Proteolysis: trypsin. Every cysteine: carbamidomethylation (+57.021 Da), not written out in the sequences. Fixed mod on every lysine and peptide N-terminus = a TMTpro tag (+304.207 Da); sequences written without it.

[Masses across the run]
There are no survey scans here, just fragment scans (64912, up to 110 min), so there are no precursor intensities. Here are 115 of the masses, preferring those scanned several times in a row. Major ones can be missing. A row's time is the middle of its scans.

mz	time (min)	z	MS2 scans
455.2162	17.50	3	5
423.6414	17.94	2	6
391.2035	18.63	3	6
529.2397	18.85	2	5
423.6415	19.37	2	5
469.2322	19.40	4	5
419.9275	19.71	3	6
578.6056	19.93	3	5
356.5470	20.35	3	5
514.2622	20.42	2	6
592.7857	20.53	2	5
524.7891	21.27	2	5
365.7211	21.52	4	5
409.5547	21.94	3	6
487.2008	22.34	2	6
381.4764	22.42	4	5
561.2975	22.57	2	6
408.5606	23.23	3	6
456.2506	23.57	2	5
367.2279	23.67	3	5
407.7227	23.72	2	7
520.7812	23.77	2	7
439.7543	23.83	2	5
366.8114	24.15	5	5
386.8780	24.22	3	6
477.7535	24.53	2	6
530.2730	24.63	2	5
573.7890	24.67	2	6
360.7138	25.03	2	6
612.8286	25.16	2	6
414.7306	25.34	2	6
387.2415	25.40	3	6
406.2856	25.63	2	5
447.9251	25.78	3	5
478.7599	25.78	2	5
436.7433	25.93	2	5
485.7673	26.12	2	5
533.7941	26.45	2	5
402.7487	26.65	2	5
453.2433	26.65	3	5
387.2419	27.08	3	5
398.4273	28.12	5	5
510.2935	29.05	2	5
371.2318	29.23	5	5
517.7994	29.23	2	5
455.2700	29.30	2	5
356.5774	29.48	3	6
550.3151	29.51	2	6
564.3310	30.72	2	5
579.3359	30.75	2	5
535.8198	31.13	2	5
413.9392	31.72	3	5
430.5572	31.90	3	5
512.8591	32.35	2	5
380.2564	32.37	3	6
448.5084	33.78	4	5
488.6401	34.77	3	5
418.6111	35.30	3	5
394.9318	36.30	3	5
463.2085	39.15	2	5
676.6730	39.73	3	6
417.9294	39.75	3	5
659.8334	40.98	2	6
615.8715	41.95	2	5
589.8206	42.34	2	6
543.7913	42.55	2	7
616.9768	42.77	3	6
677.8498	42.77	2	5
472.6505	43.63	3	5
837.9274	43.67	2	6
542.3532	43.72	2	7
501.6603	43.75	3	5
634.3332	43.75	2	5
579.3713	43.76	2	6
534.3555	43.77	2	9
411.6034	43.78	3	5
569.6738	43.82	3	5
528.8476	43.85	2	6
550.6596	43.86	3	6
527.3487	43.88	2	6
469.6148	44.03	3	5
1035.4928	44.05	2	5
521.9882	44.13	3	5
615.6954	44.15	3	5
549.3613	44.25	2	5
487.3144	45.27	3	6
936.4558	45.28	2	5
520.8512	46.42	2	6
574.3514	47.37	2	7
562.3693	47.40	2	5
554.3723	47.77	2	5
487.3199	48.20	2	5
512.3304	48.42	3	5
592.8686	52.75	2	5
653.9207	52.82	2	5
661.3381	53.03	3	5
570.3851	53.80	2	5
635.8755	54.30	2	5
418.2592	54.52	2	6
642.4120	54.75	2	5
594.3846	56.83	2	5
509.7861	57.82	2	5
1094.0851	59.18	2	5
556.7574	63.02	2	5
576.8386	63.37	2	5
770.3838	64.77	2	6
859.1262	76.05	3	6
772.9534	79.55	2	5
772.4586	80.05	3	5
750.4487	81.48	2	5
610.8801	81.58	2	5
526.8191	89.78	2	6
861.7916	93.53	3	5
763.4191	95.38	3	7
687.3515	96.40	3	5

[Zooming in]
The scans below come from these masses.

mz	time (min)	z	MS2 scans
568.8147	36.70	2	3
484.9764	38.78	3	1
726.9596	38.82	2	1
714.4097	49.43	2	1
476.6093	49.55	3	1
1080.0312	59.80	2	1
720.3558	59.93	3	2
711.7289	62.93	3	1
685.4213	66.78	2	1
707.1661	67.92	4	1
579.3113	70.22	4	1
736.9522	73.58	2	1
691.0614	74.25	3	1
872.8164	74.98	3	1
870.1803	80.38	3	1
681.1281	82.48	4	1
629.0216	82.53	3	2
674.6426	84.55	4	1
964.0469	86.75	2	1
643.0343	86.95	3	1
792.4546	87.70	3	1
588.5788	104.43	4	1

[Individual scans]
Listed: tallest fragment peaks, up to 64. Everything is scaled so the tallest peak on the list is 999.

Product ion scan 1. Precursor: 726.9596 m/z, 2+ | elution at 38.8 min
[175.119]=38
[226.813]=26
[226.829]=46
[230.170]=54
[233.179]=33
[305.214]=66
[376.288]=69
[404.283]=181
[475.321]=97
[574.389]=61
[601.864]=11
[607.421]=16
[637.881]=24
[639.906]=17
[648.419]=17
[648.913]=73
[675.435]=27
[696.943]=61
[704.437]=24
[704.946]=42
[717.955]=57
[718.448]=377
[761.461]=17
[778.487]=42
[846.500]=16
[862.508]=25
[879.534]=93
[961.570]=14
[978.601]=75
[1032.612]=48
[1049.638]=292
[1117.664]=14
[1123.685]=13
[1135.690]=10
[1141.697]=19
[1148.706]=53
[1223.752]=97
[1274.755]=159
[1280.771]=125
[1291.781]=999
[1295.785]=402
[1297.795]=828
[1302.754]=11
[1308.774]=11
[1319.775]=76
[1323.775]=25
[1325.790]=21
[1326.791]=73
Peak annotations: y_1 = 175.119, y_2 = 607.421, y_4 = 778.487, y_5 = 879.534, y_6 = 978.601, y_7 = 1049.638, b_1 = 404.283, b_2 = 475.321, b_3 = 574.389, b_4 = 675.435, b_6 = 846.500, b_7 2+ = 639.906, y_3-NH3 = 704.437, y_4-NH3 = 761.461, y_5-NH3 = 862.508, y_6-NH3 = 961.570, y_7-NH3 = 1032.612, a_1 = 376.288, p-H2O 2+ = 717.955, p-NH3 2+ = 718.448, whole tag = 305.214
Hits:
1. VAVTGNKR [confident, 99%]

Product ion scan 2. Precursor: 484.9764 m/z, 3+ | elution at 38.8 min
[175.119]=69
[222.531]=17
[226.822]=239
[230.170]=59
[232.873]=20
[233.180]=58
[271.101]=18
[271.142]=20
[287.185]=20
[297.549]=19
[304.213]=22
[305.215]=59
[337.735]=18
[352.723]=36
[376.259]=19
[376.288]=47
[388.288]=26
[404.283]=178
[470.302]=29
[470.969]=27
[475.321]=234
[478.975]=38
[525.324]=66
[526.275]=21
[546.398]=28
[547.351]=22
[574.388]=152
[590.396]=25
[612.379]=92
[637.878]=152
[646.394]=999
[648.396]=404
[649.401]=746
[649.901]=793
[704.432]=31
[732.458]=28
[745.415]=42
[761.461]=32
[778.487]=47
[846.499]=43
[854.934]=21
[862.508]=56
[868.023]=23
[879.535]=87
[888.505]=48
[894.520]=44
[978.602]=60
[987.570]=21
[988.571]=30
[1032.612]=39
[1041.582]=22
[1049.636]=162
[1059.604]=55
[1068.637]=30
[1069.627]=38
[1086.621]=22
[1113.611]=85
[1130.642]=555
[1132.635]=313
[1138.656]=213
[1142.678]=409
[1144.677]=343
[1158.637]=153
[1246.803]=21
The same neutral mass as scan 1, at another charge and at about the same time. The peaks in common include scan 1's b_2, b_3, b_6, y_1, y_4, y_5, y_6 and y_7.
Peak annotations: y_1 = 175.119, y_2 2+ = 304.213, y_4 = 778.487, y_5 = 879.535, y_6 = 978.602, y_7 = 1049.636, y_7 2+ = 525.324, b_1 = 404.283, b_2 = 475.321, b_3 = 574.388, b_5 = 732.458, b_6 = 846.499, y_2-NH3 = 590.396, y_3-NH3 = 704.432, y_3-NH3 2+ = 352.723, y_4-NH3 = 761.461, y_5-NH3 = 862.508, y_7-NH3 = 1032.612, a_1 = 376.288, a_3 = 546.398, p-H2O 3+ = 478.975, whole tag = 305.215
Hits:
1. VAVTGNKR [confident, 99%]

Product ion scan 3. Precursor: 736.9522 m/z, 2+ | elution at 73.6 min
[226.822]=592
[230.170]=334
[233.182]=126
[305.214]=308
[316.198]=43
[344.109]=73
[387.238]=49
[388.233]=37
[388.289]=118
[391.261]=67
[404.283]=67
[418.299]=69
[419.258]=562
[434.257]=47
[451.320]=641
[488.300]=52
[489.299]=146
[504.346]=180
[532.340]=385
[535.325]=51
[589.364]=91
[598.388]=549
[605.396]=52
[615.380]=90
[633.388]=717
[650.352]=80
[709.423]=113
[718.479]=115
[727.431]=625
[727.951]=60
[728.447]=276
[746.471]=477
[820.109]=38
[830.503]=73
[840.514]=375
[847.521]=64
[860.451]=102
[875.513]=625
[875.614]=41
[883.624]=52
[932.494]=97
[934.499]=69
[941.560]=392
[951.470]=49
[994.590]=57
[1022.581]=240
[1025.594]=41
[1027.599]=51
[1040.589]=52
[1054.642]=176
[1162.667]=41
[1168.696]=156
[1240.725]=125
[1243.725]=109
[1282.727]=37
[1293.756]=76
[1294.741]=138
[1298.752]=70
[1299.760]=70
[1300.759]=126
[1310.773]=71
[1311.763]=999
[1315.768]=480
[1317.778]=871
Peak annotations: y_1 = 451.320, y_2 = 598.388, y_3 = 727.431, y_4 = 840.514, y_5 = 941.560, y_6 = 1054.642, b_1 = 419.258, b_2 = 532.340, b_3 = 633.388, b_4 = 746.471, b_5 = 875.513, b_6 = 1022.581, y_3-H2O = 709.423, b_3-H2O = 615.380, a_1 = 391.261, a_2 = 504.346, a_3 = 605.396, a_4 = 718.479, a_5 = 847.521, a_6 = 994.590, p-H2O 2+ = 727.951, whole tag = 305.214
Hits:
1. NLTIEFK [confident, 99%]

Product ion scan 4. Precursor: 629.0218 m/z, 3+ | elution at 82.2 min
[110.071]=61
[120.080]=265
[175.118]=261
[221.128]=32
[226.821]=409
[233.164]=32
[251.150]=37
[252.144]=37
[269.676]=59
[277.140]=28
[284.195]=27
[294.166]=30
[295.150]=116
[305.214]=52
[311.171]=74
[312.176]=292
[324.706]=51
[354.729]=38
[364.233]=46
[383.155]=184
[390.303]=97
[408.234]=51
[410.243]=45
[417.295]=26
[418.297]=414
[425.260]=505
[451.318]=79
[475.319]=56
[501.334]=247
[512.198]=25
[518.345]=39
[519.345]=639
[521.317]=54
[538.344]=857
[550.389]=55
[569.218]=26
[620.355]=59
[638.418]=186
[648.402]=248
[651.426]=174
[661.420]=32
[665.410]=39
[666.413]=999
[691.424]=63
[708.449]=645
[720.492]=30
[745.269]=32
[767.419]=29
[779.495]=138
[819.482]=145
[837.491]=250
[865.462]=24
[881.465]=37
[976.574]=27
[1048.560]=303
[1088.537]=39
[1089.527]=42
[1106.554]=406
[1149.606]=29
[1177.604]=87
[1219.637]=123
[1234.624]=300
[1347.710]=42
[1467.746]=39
Peak annotations: y_1 = 175.118, y_2 = 312.176, y_3 = 425.260, y_4 = 538.344, y_4 2+ = 269.676, y_5 = 651.426, y_6 = 708.449, y_6 2+ = 354.729, y_7 = 837.491, y_10 = 1106.554, y_11 = 1219.637, y_13 = 1467.746, b_1 = 418.297, b_2 = 519.345, b_3 = 666.413, b_4 = 779.495, b_7 = 1048.560, b_8 = 1177.604, b_9 = 1234.624, b_10 = 1347.710, y_2-H2O = 294.166, y_2-NH3 = 295.150, y_3-NH3 = 408.234, y_4-NH3 = 521.317, y_6-NH3 = 691.424, y_7-H2O = 819.482, y_7-H2O 2+ = 410.243, y_10-H2O = 1088.537, y_10-NH3 = 1089.527, b_2-H2O = 501.334, b_3-H2O = 648.402, a_1 = 390.303, a_3 = 638.418, a_8 = 1149.606, internal LH = 251.150, internal GIL = 284.195, internal LLH = 364.233, internal ID[-18.0106]GD = 383.155, imm H = 110.071, imm F = 120.080, whole tag = 305.214
Hits:
1. ITFID[-18.0106]GDEGILLHR [possible, 45%]
2. ITFIDGD[-18.0106]EGILLHR [possible, 45%]

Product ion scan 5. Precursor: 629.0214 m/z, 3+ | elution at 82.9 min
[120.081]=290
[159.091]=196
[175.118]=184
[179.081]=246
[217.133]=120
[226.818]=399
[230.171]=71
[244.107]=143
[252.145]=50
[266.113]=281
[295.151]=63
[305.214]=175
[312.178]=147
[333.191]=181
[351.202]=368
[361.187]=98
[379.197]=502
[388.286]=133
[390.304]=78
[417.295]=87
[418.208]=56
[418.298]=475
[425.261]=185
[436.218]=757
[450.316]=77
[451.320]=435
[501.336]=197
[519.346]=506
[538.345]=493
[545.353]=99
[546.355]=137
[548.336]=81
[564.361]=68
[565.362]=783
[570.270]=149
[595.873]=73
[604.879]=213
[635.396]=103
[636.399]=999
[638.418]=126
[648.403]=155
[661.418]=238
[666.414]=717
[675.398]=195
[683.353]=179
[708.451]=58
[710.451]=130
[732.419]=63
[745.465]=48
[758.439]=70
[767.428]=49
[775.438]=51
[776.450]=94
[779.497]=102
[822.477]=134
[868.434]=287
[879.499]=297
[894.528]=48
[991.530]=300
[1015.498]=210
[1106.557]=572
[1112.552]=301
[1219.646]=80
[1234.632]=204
Peak annotations: y_1 = 175.118, y_2 = 312.178, y_3 = 425.261, y_4 = 538.345, y_6 = 708.451, y_9 = 991.530, y_10 = 1106.557, y_11 = 1219.646, b_1 = 418.298, b_2 = 519.346, b_3 = 666.414, b_4 = 779.497, b_5 = 894.528, b_9 = 1234.632, y_2-NH3 = 295.151, b_2-H2O = 501.336, b_3-H2O = 648.403, a_1 = 390.304, a_3 = 638.418, imm F = 120.081, whole tag = 305.214
Hits:
1. ITFIDGD[-18.0106]EGILLHR [possible, 55%]
2. ITFIDGDE[-18.0106]GILLHR [unlikely, 35%]

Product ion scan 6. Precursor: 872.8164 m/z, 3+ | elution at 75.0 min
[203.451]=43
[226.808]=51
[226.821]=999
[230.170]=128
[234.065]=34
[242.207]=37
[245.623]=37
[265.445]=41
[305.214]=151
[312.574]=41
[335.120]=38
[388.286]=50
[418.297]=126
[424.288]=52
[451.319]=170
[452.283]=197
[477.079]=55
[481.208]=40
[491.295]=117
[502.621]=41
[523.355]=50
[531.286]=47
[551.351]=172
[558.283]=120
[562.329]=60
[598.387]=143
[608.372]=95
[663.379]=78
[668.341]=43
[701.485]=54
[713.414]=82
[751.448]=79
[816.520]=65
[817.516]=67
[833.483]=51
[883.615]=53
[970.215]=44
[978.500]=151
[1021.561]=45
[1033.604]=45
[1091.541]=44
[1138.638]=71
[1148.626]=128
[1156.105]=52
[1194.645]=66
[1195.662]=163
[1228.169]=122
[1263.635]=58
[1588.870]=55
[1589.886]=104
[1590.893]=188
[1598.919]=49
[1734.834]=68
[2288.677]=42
Peak annotations: y_1 = 451.319, y_2 = 883.615, y_7 2+ = 751.448, b_1 = 491.295, b_2 = 562.329, b_3 = 663.379, b_5 = 978.500, b_6 2+ = 558.283, whole tag = 305.214
Hits:
1. WATWEHFNELDKK [confident, 99%]
Probably mixed in: FVGPQTVDFK, charge 2, m/z 873.51; its peaks: b_2 = 551.351, y_2 = 598.387, b_3 = 608.372, y_3 = 713.414, b_5 = 833.483, b_7 = 1033.604, y_7 = 1138.638, b_8 = 1148.626, y_8 = 1195.662

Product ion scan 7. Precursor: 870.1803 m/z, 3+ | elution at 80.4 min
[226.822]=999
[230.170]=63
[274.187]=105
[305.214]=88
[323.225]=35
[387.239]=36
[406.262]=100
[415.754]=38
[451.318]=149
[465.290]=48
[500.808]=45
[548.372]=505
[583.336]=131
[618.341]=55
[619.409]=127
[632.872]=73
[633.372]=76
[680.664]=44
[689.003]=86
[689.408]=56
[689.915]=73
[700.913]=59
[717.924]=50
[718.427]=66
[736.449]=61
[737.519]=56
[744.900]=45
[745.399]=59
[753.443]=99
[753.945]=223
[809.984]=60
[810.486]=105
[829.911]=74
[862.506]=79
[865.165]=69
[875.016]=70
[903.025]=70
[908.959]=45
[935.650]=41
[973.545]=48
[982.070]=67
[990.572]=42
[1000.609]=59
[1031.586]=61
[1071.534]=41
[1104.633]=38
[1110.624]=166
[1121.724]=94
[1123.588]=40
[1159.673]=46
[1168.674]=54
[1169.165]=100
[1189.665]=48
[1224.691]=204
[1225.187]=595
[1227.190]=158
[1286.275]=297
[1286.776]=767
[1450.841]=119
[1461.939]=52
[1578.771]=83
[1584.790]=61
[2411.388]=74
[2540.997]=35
Peak annotations: y_1 = 451.318, y_2 = 548.372, y_3 = 619.409, y_5 = 862.506, y_6 = 990.572, b_1 = 406.262, b_3 = 618.341, b_5 2+ = 583.336, b_6 2+ = 632.872, b_7 2+ = 689.408, b_8 2+ = 717.924, b_9 2+ = 753.443, b_10 2+ = 809.984, y_6-NH3 = 973.545, whole tag = 305.214, b_6 2+ isotope = 633.372, b_7 2+ isotope = 689.915, b_8 2+ isotope = 718.427, b_10 2+ isotope = 810.486
Hits:
1. TPDKDVIGAIQGWAPK [confident, 99%]

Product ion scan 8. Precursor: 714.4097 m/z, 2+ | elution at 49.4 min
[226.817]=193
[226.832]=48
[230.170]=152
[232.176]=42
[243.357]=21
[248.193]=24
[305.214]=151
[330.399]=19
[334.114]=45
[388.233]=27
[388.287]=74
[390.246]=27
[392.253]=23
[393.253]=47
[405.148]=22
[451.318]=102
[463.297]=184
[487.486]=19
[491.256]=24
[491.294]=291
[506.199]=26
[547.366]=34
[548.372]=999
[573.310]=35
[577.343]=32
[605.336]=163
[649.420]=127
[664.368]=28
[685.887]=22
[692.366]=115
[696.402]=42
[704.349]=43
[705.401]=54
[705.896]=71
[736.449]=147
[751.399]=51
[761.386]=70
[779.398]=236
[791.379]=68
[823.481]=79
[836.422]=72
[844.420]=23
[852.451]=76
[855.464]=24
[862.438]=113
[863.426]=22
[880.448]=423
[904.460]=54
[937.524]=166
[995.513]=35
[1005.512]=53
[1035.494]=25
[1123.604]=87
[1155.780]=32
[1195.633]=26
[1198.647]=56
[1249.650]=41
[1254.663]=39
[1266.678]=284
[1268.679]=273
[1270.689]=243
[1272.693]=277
Peak annotations: y_1 = 451.318, y_2 = 548.372, y_3 = 649.420, y_4 = 736.449, y_5 = 823.481, y_6 = 937.524, b_1 = 491.294, b_2 = 605.336, b_3 = 692.366, b_4 = 779.398, b_5 = 880.448, b_4-H2O = 761.386, b_5-H2O = 862.438, b_5-NH3 = 863.426, a_1 = 463.297, a_2 = 577.343, a_3 = 664.368, a_4 = 751.399, a_5 = 852.451, p-H2O 2+ = 705.401, p-NH3 2+ = 705.896, whole tag = 305.214
Hits:
1. WNSSTPK [confident, 99%]

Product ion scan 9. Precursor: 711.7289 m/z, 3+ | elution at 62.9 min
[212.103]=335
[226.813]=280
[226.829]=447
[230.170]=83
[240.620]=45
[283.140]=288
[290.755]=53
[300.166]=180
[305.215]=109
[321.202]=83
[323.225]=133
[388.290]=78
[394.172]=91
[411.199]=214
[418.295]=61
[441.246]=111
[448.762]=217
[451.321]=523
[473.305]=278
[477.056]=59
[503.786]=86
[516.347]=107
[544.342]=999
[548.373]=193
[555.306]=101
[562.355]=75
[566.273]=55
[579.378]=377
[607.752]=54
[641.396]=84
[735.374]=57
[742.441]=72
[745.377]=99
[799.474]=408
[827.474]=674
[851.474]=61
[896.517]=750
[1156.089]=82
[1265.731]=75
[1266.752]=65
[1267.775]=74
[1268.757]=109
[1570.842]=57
Peak annotations: y_1 = 451.321, y_2 = 579.378, y_3 = 742.441, y_5 = 896.517, y_5 2+ = 448.762, b_2 = 473.305, b_3 = 544.342, b_4 = 641.396, b_5 = 827.474, y_2-NH3 = 562.355, a_3 = 516.347, a_5 = 799.474, internal PN = 212.103, internal PNA = 283.140, internal PNAQ = 411.199, internal PWPNA = 566.273, whole tag = 305.215
Hits:
1. PAAPWPNAQPGYQK [confident, 99%]

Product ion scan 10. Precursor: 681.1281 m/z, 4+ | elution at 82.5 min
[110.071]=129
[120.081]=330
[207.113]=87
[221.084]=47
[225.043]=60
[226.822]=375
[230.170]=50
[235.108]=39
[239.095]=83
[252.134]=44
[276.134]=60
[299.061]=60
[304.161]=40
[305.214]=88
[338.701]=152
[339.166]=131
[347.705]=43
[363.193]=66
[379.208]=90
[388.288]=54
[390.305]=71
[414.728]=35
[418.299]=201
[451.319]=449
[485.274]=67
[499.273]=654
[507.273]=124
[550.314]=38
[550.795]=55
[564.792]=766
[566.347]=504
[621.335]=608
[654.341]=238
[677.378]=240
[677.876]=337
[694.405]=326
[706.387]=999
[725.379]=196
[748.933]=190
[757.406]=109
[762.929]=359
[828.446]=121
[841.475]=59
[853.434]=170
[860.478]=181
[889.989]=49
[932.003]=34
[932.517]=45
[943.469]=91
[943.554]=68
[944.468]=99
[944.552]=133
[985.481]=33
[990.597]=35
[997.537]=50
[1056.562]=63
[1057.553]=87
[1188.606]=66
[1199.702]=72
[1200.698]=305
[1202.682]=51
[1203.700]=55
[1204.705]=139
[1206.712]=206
Peak annotations: y_1 = 451.319, y_2 = 566.347, y_3 = 694.405, y_3 2+ = 347.705, y_4 = 841.475, y_7 2+ = 550.795, b_5 = 860.478, b_6 = 997.537, b_6 2+ = 499.273, b_7 2+ = 564.792, b_8 2+ = 621.335, b_9 2+ = 677.876, b_10 2+ = 706.387, b_11 2+ = 762.929, y_3-NH3 = 677.378, y_3-H2O 2+ = 338.701, b_15-H2O 2+ = 932.003, internal SF-CO = 207.113, internal SF = 235.108, internal FQ = 276.134, imm H = 110.071, imm F = 120.081, whole tag = 305.214
Hits:
1. QAEQVHMLLGLPTASFQDK [confident, 99%]
Probably mixed in: SDFAQMLDAHANFLR, charge 3, m/z 680.68; its peaks: b_2 = 507.273, b_3 = 654.341, b_4 = 725.379, y_6 = 757.406, y_7 = 828.446, b_5 = 853.434, y_8 = 943.469, y_9 = 1056.562

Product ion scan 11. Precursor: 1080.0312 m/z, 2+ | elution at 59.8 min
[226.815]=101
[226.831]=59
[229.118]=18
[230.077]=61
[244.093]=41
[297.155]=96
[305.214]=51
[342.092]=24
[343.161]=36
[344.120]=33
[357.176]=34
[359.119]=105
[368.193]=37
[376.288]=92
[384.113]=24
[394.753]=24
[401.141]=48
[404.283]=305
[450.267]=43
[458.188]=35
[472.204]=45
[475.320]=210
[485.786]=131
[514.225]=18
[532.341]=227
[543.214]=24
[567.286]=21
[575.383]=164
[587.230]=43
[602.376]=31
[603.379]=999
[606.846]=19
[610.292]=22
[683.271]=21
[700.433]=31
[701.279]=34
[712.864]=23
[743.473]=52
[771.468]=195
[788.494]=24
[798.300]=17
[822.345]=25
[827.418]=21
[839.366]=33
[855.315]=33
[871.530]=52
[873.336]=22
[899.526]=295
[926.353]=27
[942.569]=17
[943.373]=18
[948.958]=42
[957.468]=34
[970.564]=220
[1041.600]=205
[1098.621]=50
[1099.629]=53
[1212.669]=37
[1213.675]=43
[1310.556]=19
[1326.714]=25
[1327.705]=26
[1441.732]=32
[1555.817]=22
Peak annotations: b_1 = 404.283, b_2 = 475.320, b_3 = 532.341, b_4 = 603.379, b_5 = 700.433, b_6 = 771.468, b_7 = 899.526, b_8 = 970.564, b_9 = 1041.600, b_10 = 1098.621, b_11 = 1212.669, b_12 = 1326.714, b_13 = 1441.732, y_2-H2O = 229.118, y_4-H2O = 472.204, y_5-H2O = 587.230, a_1 = 376.288, a_4 = 575.383, a_6 = 743.473, a_7 = 871.530, a_8 = 942.569, internal ND = 230.077, internal NE = 244.093, internal PAQ = 297.155, internal NDL = 343.161, internal NND = 344.120, internal NEL = 357.176, internal DNE = 359.119, internal APAQ = 368.193, internal GNND = 401.141, internal NDLD = 458.188, whole tag = 305.214, b_10 isotope = 1099.629, b_11 isotope = 1213.675
Hits:
1. VAGAPAQAAGNNDLDNELD [confident, 99%]

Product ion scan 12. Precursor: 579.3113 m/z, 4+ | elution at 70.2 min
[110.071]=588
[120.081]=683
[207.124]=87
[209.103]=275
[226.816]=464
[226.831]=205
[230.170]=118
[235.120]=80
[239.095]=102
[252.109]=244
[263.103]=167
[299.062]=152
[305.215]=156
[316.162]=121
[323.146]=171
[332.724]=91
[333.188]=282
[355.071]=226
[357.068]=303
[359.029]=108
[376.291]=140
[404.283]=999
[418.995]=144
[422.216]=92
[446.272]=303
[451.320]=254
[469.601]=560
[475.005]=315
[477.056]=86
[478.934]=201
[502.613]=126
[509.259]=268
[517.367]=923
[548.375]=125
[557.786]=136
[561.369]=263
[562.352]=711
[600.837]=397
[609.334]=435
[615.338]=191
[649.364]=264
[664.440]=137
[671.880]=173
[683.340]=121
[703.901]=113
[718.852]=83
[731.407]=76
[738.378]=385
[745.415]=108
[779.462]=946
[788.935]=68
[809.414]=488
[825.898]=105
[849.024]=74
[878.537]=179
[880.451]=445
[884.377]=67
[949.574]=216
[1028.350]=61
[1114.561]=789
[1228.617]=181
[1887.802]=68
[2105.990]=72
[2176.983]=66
Peak annotations: y_3 = 333.188, y_4 = 446.272, y_5 = 609.334, y_6 = 738.378, y_7 = 809.414, y_8 = 880.451, y_9 2+ = 509.259, y_10 = 1114.561, y_10 2+ = 557.786, y_11 = 1228.617, y_12 2+ = 683.340, y_13 2+ = 718.852, y_15 2+ = 825.898, b_1 = 404.283, b_2 = 517.367, b_3 = 664.440, b_4 = 779.462, b_5 = 878.537, b_6 = 949.574, b_8 2+ = 600.837, b_9 2+ = 649.364, b_10 3+ = 478.934, b_11 3+ = 502.613, b_12 2+ = 788.935, y_3-NH3 = 316.162, a_1 = 376.291, internal PH-CO = 207.124, internal AH = 209.103, internal PH = 235.120, internal HN = 252.109, internal FD = 263.103, internal AHN = 323.146, internal VAHN = 422.216, imm H = 110.071, imm F = 120.081, whole tag = 305.215
Hits:
1. VIFDVAHNPHAAEYLTGR [confident, 99%]

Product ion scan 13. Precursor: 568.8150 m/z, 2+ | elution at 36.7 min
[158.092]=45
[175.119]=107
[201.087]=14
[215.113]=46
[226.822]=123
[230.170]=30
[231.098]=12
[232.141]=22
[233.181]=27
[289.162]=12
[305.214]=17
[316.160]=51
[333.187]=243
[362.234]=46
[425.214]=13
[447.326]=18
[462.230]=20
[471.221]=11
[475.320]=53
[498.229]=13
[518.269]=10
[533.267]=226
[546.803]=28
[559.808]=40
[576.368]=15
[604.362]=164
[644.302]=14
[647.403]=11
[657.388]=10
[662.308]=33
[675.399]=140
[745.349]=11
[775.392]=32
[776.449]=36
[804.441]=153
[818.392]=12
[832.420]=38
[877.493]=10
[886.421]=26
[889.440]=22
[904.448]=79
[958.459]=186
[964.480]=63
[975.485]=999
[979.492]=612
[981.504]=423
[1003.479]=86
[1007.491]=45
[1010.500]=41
Peak annotations: y_1 = 175.119, y_2 = 232.141, y_3 = 333.187, y_4 = 462.230, y_5 = 533.267, y_6 = 662.308, y_7 = 775.392, b_1 = 362.234, b_2 = 475.320, b_3 = 604.362, b_4 = 675.399, b_5 = 804.441, y_1-NH3 = 158.092, y_2-NH3 = 215.113, y_3-NH3 = 316.160, y_6-H2O = 644.302, b_4-H2O = 657.388, a_2 = 447.326, a_3 = 576.368, a_4 = 647.403, a_5 = 776.449, p-H2O 2+ = 559.808, whole tag = 305.214
Hits:
1. GLEAETGR [confident, 99%]

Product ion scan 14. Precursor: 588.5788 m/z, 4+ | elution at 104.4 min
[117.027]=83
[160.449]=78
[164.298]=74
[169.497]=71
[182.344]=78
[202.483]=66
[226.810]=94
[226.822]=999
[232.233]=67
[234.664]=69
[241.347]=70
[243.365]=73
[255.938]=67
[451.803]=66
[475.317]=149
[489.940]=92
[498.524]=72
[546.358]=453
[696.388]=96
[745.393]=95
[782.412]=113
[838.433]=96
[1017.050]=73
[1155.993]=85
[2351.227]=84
Peak annotations: nothing assigned
Hits: unidentified

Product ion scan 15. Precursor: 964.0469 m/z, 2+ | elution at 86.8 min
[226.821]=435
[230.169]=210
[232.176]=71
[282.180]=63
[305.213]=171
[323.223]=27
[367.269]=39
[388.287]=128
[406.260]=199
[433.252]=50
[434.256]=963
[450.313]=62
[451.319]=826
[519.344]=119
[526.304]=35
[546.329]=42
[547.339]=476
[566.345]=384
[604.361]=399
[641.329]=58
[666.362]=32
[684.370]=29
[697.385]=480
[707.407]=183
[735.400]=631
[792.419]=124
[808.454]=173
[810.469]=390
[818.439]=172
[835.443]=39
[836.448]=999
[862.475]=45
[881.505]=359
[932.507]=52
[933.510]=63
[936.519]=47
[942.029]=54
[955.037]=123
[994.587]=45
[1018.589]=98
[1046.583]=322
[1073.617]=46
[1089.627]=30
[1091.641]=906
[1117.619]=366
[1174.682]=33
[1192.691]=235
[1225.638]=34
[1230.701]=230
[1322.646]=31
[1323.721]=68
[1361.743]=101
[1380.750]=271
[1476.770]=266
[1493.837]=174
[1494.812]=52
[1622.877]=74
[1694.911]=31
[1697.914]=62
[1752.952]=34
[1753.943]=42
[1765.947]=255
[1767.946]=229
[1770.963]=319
Peak annotations: y_1 = 451.319, y_2 = 566.345, y_3 = 697.385, y_4 = 810.469, y_5 = 881.505, y_6 = 994.587, y_7 = 1091.641, y_7 2+ = 546.329, y_8 = 1192.691, y_9 = 1323.721, y_10 = 1380.750, y_11 = 1493.837, b_1 = 434.256, b_2 = 547.339, b_3 = 604.361, b_4 = 735.400, b_5 = 836.448, b_7 = 1046.583, b_8 = 1117.619, b_9 = 1230.701, b_10 = 1361.743, b_11 = 1476.770, y_8-H2O = 1174.682, b_5-H2O = 818.439, a_1 = 406.260, a_2 = 519.344, a_4 = 707.407, a_5 = 808.454, a_7 = 1018.589, a_8 = 1089.627, p-H2O 2+ = 955.037, internal PLA = 282.180, internal PLALM = 526.304, internal PLALMD = 641.329, whole tag = 305.213
Hits:
1. EIGMTPLALMDK [confident, 99%]

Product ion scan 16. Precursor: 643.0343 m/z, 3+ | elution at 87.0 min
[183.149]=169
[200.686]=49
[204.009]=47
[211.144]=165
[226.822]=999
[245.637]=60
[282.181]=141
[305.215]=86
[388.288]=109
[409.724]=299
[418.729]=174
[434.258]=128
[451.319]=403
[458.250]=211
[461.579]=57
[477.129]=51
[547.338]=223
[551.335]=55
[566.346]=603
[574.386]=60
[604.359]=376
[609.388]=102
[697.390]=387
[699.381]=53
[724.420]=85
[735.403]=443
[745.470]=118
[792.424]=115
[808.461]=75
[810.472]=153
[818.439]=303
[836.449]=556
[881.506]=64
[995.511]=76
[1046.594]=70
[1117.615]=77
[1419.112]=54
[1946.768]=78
The same neutral mass as scan 15, at another charge and at about the same time. The peaks in common include that scan's b_5, b_7, b_8, y_1, y_2, y_3, y_4 and y_5.
Peak annotations: y_1 = 451.319, y_2 = 566.346, y_3 = 697.390, y_4 = 810.472, y_5 = 881.506, b_1 = 434.258, b_2 = 547.338, b_3 = 604.359, b_4 = 735.403, b_5 = 836.449, b_7 = 1046.594, b_8 = 1117.615, b_5-H2O = 818.439, internal PL-CO = 183.149, internal PL = 211.144, internal PLA = 282.181, whole tag = 305.215
Hits:
1. EIGMTPLALMDK [confident, 99%]

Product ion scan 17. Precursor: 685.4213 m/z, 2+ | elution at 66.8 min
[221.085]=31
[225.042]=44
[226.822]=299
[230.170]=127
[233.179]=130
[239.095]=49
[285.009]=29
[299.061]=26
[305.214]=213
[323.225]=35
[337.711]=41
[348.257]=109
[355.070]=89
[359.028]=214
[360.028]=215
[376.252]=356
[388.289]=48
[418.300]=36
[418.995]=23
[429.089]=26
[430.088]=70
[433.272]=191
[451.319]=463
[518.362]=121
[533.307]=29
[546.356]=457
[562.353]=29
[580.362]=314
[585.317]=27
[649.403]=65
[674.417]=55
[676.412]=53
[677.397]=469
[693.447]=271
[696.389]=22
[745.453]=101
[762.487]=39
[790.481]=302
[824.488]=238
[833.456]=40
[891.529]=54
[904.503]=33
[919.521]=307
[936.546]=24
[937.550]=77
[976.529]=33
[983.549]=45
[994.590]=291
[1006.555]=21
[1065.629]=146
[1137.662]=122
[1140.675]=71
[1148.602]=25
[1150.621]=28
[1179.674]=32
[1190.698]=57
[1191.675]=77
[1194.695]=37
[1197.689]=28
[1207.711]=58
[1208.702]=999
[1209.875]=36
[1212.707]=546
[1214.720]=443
Peak annotations: y_1 = 451.319, y_2 = 580.362, y_3 = 693.447, y_4 = 824.488, y_6 = 994.590, b_1 = 376.252, b_2 = 433.272, b_3 = 546.356, b_4 = 677.397, b_5 = 790.481, b_6 = 919.521, y_2-H2O = 562.353, a_1 = 348.257, a_3 = 518.362, a_4 = 649.403, a_5 = 762.487, a_6 = 891.529, p-H2O 2+ = 676.412, whole tag = 305.214
Hits:
1. AGLMLEK [confident, 99%]

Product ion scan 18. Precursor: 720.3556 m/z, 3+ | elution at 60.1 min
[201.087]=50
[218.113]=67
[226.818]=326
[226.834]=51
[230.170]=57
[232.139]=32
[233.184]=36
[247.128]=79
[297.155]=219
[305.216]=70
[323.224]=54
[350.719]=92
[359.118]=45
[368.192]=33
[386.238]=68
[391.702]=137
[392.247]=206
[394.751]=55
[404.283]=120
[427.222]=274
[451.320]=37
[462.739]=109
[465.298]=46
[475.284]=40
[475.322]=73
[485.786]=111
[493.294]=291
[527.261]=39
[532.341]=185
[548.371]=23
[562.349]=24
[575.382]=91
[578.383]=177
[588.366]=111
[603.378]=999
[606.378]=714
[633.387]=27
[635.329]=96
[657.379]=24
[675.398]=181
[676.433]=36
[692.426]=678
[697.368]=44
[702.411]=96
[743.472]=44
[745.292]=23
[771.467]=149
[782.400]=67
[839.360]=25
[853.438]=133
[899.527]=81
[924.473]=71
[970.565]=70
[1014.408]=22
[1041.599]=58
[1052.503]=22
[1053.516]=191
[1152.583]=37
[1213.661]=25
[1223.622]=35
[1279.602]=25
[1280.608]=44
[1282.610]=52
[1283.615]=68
Same neutral mass as scan 11, at another charge and at about the same time. Shared peaks include that scan's b_1, b_2, b_3, b_4, b_6, b_7, b_8 and b_9.
Peak annotations: y_2 = 247.128, b_1 = 404.283, b_2 = 475.322, b_3 = 532.341, b_4 = 603.378, b_6 = 771.467, b_7 = 899.527, b_8 = 970.565, b_9 = 1041.599, a_4 = 575.382, a_6 = 743.472, internal PAQ = 297.155, internal DNE = 359.118, internal APAQ = 368.192, whole tag = 305.216
Hits:
1. VAGAPAQAAGNNDLDNELD [confident, 99%]

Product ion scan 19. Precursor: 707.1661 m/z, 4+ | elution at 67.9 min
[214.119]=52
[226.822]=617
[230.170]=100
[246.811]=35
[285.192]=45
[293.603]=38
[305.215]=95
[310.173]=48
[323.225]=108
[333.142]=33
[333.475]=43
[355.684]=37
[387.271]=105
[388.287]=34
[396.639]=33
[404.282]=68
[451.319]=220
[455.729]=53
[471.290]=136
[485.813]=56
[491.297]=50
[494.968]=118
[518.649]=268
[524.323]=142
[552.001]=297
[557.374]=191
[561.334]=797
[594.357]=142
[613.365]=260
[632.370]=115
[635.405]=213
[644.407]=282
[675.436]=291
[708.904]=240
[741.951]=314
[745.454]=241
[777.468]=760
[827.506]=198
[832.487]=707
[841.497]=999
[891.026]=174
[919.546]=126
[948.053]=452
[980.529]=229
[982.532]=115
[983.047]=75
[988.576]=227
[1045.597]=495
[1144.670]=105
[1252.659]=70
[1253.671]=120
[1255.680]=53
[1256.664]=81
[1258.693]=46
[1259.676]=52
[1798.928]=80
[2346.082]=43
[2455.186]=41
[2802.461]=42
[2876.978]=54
Peak annotations: y_3 = 387.271, y_5 = 557.374, y_6 = 644.407, y_7 = 745.454, y_8 = 832.487, y_10 = 988.576, y_11 = 1045.597, y_12 = 1144.670, b_6 3+ = 471.290, b_7 2+ = 741.951, b_7 3+ = 494.968, b_8 2+ = 777.468, b_8 3+ = 518.649, b_9 2+ = 841.497, b_9 3+ = 561.334, b_10 2+ = 891.026, b_10 3+ = 594.357, b_11 2+ = 919.546, b_11 3+ = 613.365, b_12 2+ = 948.053, b_12 3+ = 632.370, internal VGG = 214.119, internal STSG = 333.142, whole tag = 305.215
Hits:
1. RKEFIEAAQVGGVSTSGIVIR [confident, 99%]

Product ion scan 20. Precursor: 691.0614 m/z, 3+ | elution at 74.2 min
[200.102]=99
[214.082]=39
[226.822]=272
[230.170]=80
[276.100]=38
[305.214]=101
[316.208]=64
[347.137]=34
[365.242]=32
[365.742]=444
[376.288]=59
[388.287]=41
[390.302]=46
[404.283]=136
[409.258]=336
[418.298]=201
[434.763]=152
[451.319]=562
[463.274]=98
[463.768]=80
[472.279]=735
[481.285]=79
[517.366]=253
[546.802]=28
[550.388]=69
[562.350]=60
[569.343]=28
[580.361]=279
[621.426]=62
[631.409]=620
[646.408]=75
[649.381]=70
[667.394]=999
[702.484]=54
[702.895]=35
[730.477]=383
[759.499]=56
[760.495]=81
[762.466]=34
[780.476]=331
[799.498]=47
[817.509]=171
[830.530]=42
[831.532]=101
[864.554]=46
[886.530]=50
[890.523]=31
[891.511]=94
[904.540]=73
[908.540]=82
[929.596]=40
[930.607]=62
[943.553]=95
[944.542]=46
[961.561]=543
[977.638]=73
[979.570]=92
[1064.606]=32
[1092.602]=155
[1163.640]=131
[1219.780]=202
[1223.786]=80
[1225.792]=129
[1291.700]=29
Peak annotations: y_1 = 451.319, y_2 = 580.361, y_3 = 667.394, y_4 = 780.476, y_5 = 908.540, y_6 = 979.570, b_1 = 418.298, b_2 = 517.366, b_3 = 631.409, b_4 = 730.477, b_5 = 817.509, b_6 = 904.540, b_7 = 961.561, b_8 = 1092.602, b_9 = 1163.640, b_10 = 1291.700, y_2-H2O = 562.350, y_3-H2O = 649.381, y_4-H2O = 762.466, y_5-H2O = 890.523, y_5-NH3 = 891.511, y_6-H2O 2+ = 481.285, y_7-H2O 2+ = 546.802, b_5-H2O = 799.498, b_6-H2O = 886.530, b_7-H2O = 943.553, b_7-NH3 = 944.542, a_1 = 390.302, a_4 = 702.484, a_8 = 1064.606, internal AQ = 200.102, internal SGM = 276.100, internal SGMA = 347.137, whole tag = 305.214
Hits:
1. IVNVSSGMAQLSEK [confident, 99%]

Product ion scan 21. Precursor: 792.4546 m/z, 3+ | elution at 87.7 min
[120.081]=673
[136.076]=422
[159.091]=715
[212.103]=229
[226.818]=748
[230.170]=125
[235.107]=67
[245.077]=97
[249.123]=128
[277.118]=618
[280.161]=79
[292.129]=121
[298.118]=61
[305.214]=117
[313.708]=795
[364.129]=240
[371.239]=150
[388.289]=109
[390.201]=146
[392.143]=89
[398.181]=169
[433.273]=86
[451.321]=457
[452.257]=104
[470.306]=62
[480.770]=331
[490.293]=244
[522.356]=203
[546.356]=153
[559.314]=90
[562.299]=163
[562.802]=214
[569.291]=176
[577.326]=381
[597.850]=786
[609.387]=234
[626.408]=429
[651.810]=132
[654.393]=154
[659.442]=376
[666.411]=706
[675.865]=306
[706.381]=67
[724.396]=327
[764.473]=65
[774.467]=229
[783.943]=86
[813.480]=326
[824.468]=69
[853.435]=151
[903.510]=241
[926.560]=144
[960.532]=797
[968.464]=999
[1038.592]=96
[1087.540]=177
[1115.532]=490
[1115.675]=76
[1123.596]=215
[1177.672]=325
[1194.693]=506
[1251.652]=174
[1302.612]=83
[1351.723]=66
Peak annotations: y_1 = 451.321, y_2 = 522.356, y_3 = 609.387, y_4 = 666.411, y_5 = 813.480, y_6 = 926.560, b_1 = 433.273, b_2 = 546.356, b_3 = 659.442, b_4 = 774.467, b_5 = 903.510, b_6 = 960.532, b_7 = 1123.596, b_8 = 1251.652, internal FGS = 292.129, imm F = 120.081, imm Y = 136.076, whole tag = 305.214
Hits:
1. QLIDEGYQVVLFGSAK [confident, 99%]

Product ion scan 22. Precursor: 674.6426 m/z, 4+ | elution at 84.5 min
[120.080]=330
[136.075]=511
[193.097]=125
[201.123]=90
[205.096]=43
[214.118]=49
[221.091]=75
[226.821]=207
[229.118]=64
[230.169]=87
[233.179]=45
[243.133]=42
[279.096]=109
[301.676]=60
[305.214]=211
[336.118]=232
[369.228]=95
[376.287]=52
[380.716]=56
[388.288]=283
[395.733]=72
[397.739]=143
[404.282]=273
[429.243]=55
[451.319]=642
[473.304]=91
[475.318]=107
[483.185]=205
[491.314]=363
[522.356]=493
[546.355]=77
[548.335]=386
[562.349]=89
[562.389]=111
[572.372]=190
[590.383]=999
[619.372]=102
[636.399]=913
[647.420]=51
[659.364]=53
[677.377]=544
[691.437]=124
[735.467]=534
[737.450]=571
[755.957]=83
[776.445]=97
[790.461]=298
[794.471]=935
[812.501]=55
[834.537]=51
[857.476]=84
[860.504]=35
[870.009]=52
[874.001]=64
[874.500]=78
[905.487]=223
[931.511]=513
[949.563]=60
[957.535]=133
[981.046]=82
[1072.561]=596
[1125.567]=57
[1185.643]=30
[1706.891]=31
Peak annotations: y_1 = 451.319, y_2 = 522.356, y_3 = 636.399, y_4 = 735.467, y_5 = 834.537, y_6 = 949.563, y_7 2+ = 691.437, y_8 2+ = 755.957, y_9 2+ = 812.501, y_10 2+ = 870.009, b_1 = 404.282, b_2 = 491.314, b_3 = 590.383, b_4 = 737.450, b_5 = 794.471, b_6 = 957.535, b_7 = 1072.561, b_8 = 1185.643, b_10 2+ = 874.001, b_11 2+ = 931.511, b_12 2+ = 981.046, y_3-NH3 = 619.372, b_2-H2O = 473.304, b_3-H2O = 572.372, a_1 = 376.287, a_3 = 562.389, internal GY-CO = 193.097, internal DL-CO = 201.123, internal FG = 205.096, internal VN = 214.118, internal GY = 221.091, internal DL = 229.118, internal LE = 243.133, internal YD = 279.096, internal GYD = 336.118, internal FGYD = 483.185, internal KD = 548.335, internal EK = 562.349, internal EKD-H2O = 659.364, internal EKD = 677.377, internal EKDV = 776.445, internal DLEK = 790.461, imm F = 120.080, imm Y = 136.075, whole tag = 305.214, b_10 2+ isotope = 874.500
Hits:
1. VSVFGYDLEKDVVNAK [confident, 99%]

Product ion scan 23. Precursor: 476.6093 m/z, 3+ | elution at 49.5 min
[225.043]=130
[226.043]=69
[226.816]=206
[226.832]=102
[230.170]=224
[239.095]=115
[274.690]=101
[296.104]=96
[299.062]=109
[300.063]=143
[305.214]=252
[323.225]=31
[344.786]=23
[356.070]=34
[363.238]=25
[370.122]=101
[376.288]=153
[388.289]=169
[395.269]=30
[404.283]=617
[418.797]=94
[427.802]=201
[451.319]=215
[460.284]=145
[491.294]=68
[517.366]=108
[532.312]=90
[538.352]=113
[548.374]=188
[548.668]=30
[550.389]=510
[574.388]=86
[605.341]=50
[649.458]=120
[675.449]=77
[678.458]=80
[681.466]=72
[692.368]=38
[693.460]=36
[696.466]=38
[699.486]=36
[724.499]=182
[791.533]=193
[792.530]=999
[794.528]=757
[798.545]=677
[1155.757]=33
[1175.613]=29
Same neutral mass as scan 8, at another charge and at about the same time. Recurring here: that scan's b_1, b_2, b_3, y_1 and y_2.
Peak annotations: y_1 = 451.319, y_2 = 548.374, y_2 2+ = 274.690, b_1 = 491.294, b_2 = 605.341, b_3 = 692.368, whole tag = 305.214
Hits:
1. WNSSTPK [probable, 90%]

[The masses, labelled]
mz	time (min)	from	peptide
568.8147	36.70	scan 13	GLEAETGR
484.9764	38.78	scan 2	VAVTGNKR
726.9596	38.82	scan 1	VAVTGNKR
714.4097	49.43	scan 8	WNSSTPK
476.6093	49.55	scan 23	WNSSTPK
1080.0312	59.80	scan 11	VAGAPAQAAGNNDLDNELD
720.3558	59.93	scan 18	VAGAPAQAAGNNDLDNELD
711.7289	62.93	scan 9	PAAPWPNAQPGYQK
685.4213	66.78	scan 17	AGLMLEK
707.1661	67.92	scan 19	RKEFIEAAQVGGVSTSGIVIR
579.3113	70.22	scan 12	VIFDVAHNPHAAEYLTGR
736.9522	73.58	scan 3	NLTIEFK
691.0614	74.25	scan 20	IVNVSSGMAQLSEK
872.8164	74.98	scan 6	WATWEHFNELDKK
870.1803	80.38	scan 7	TPDKDVIGAIQGWAPK
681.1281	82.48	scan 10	QAEQVHMLLGLPTASFQDK
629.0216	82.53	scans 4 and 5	ITFIDGD[-18.0106]EGILLHR (site uncertain)
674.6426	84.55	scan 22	VSVFGYDLEKDVVNAK
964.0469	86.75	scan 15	EIGMTPLALMDK
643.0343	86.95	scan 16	EIGMTPLALMDK
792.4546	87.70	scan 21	QLIDEGYQVVLFGSAK
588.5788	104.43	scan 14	unknown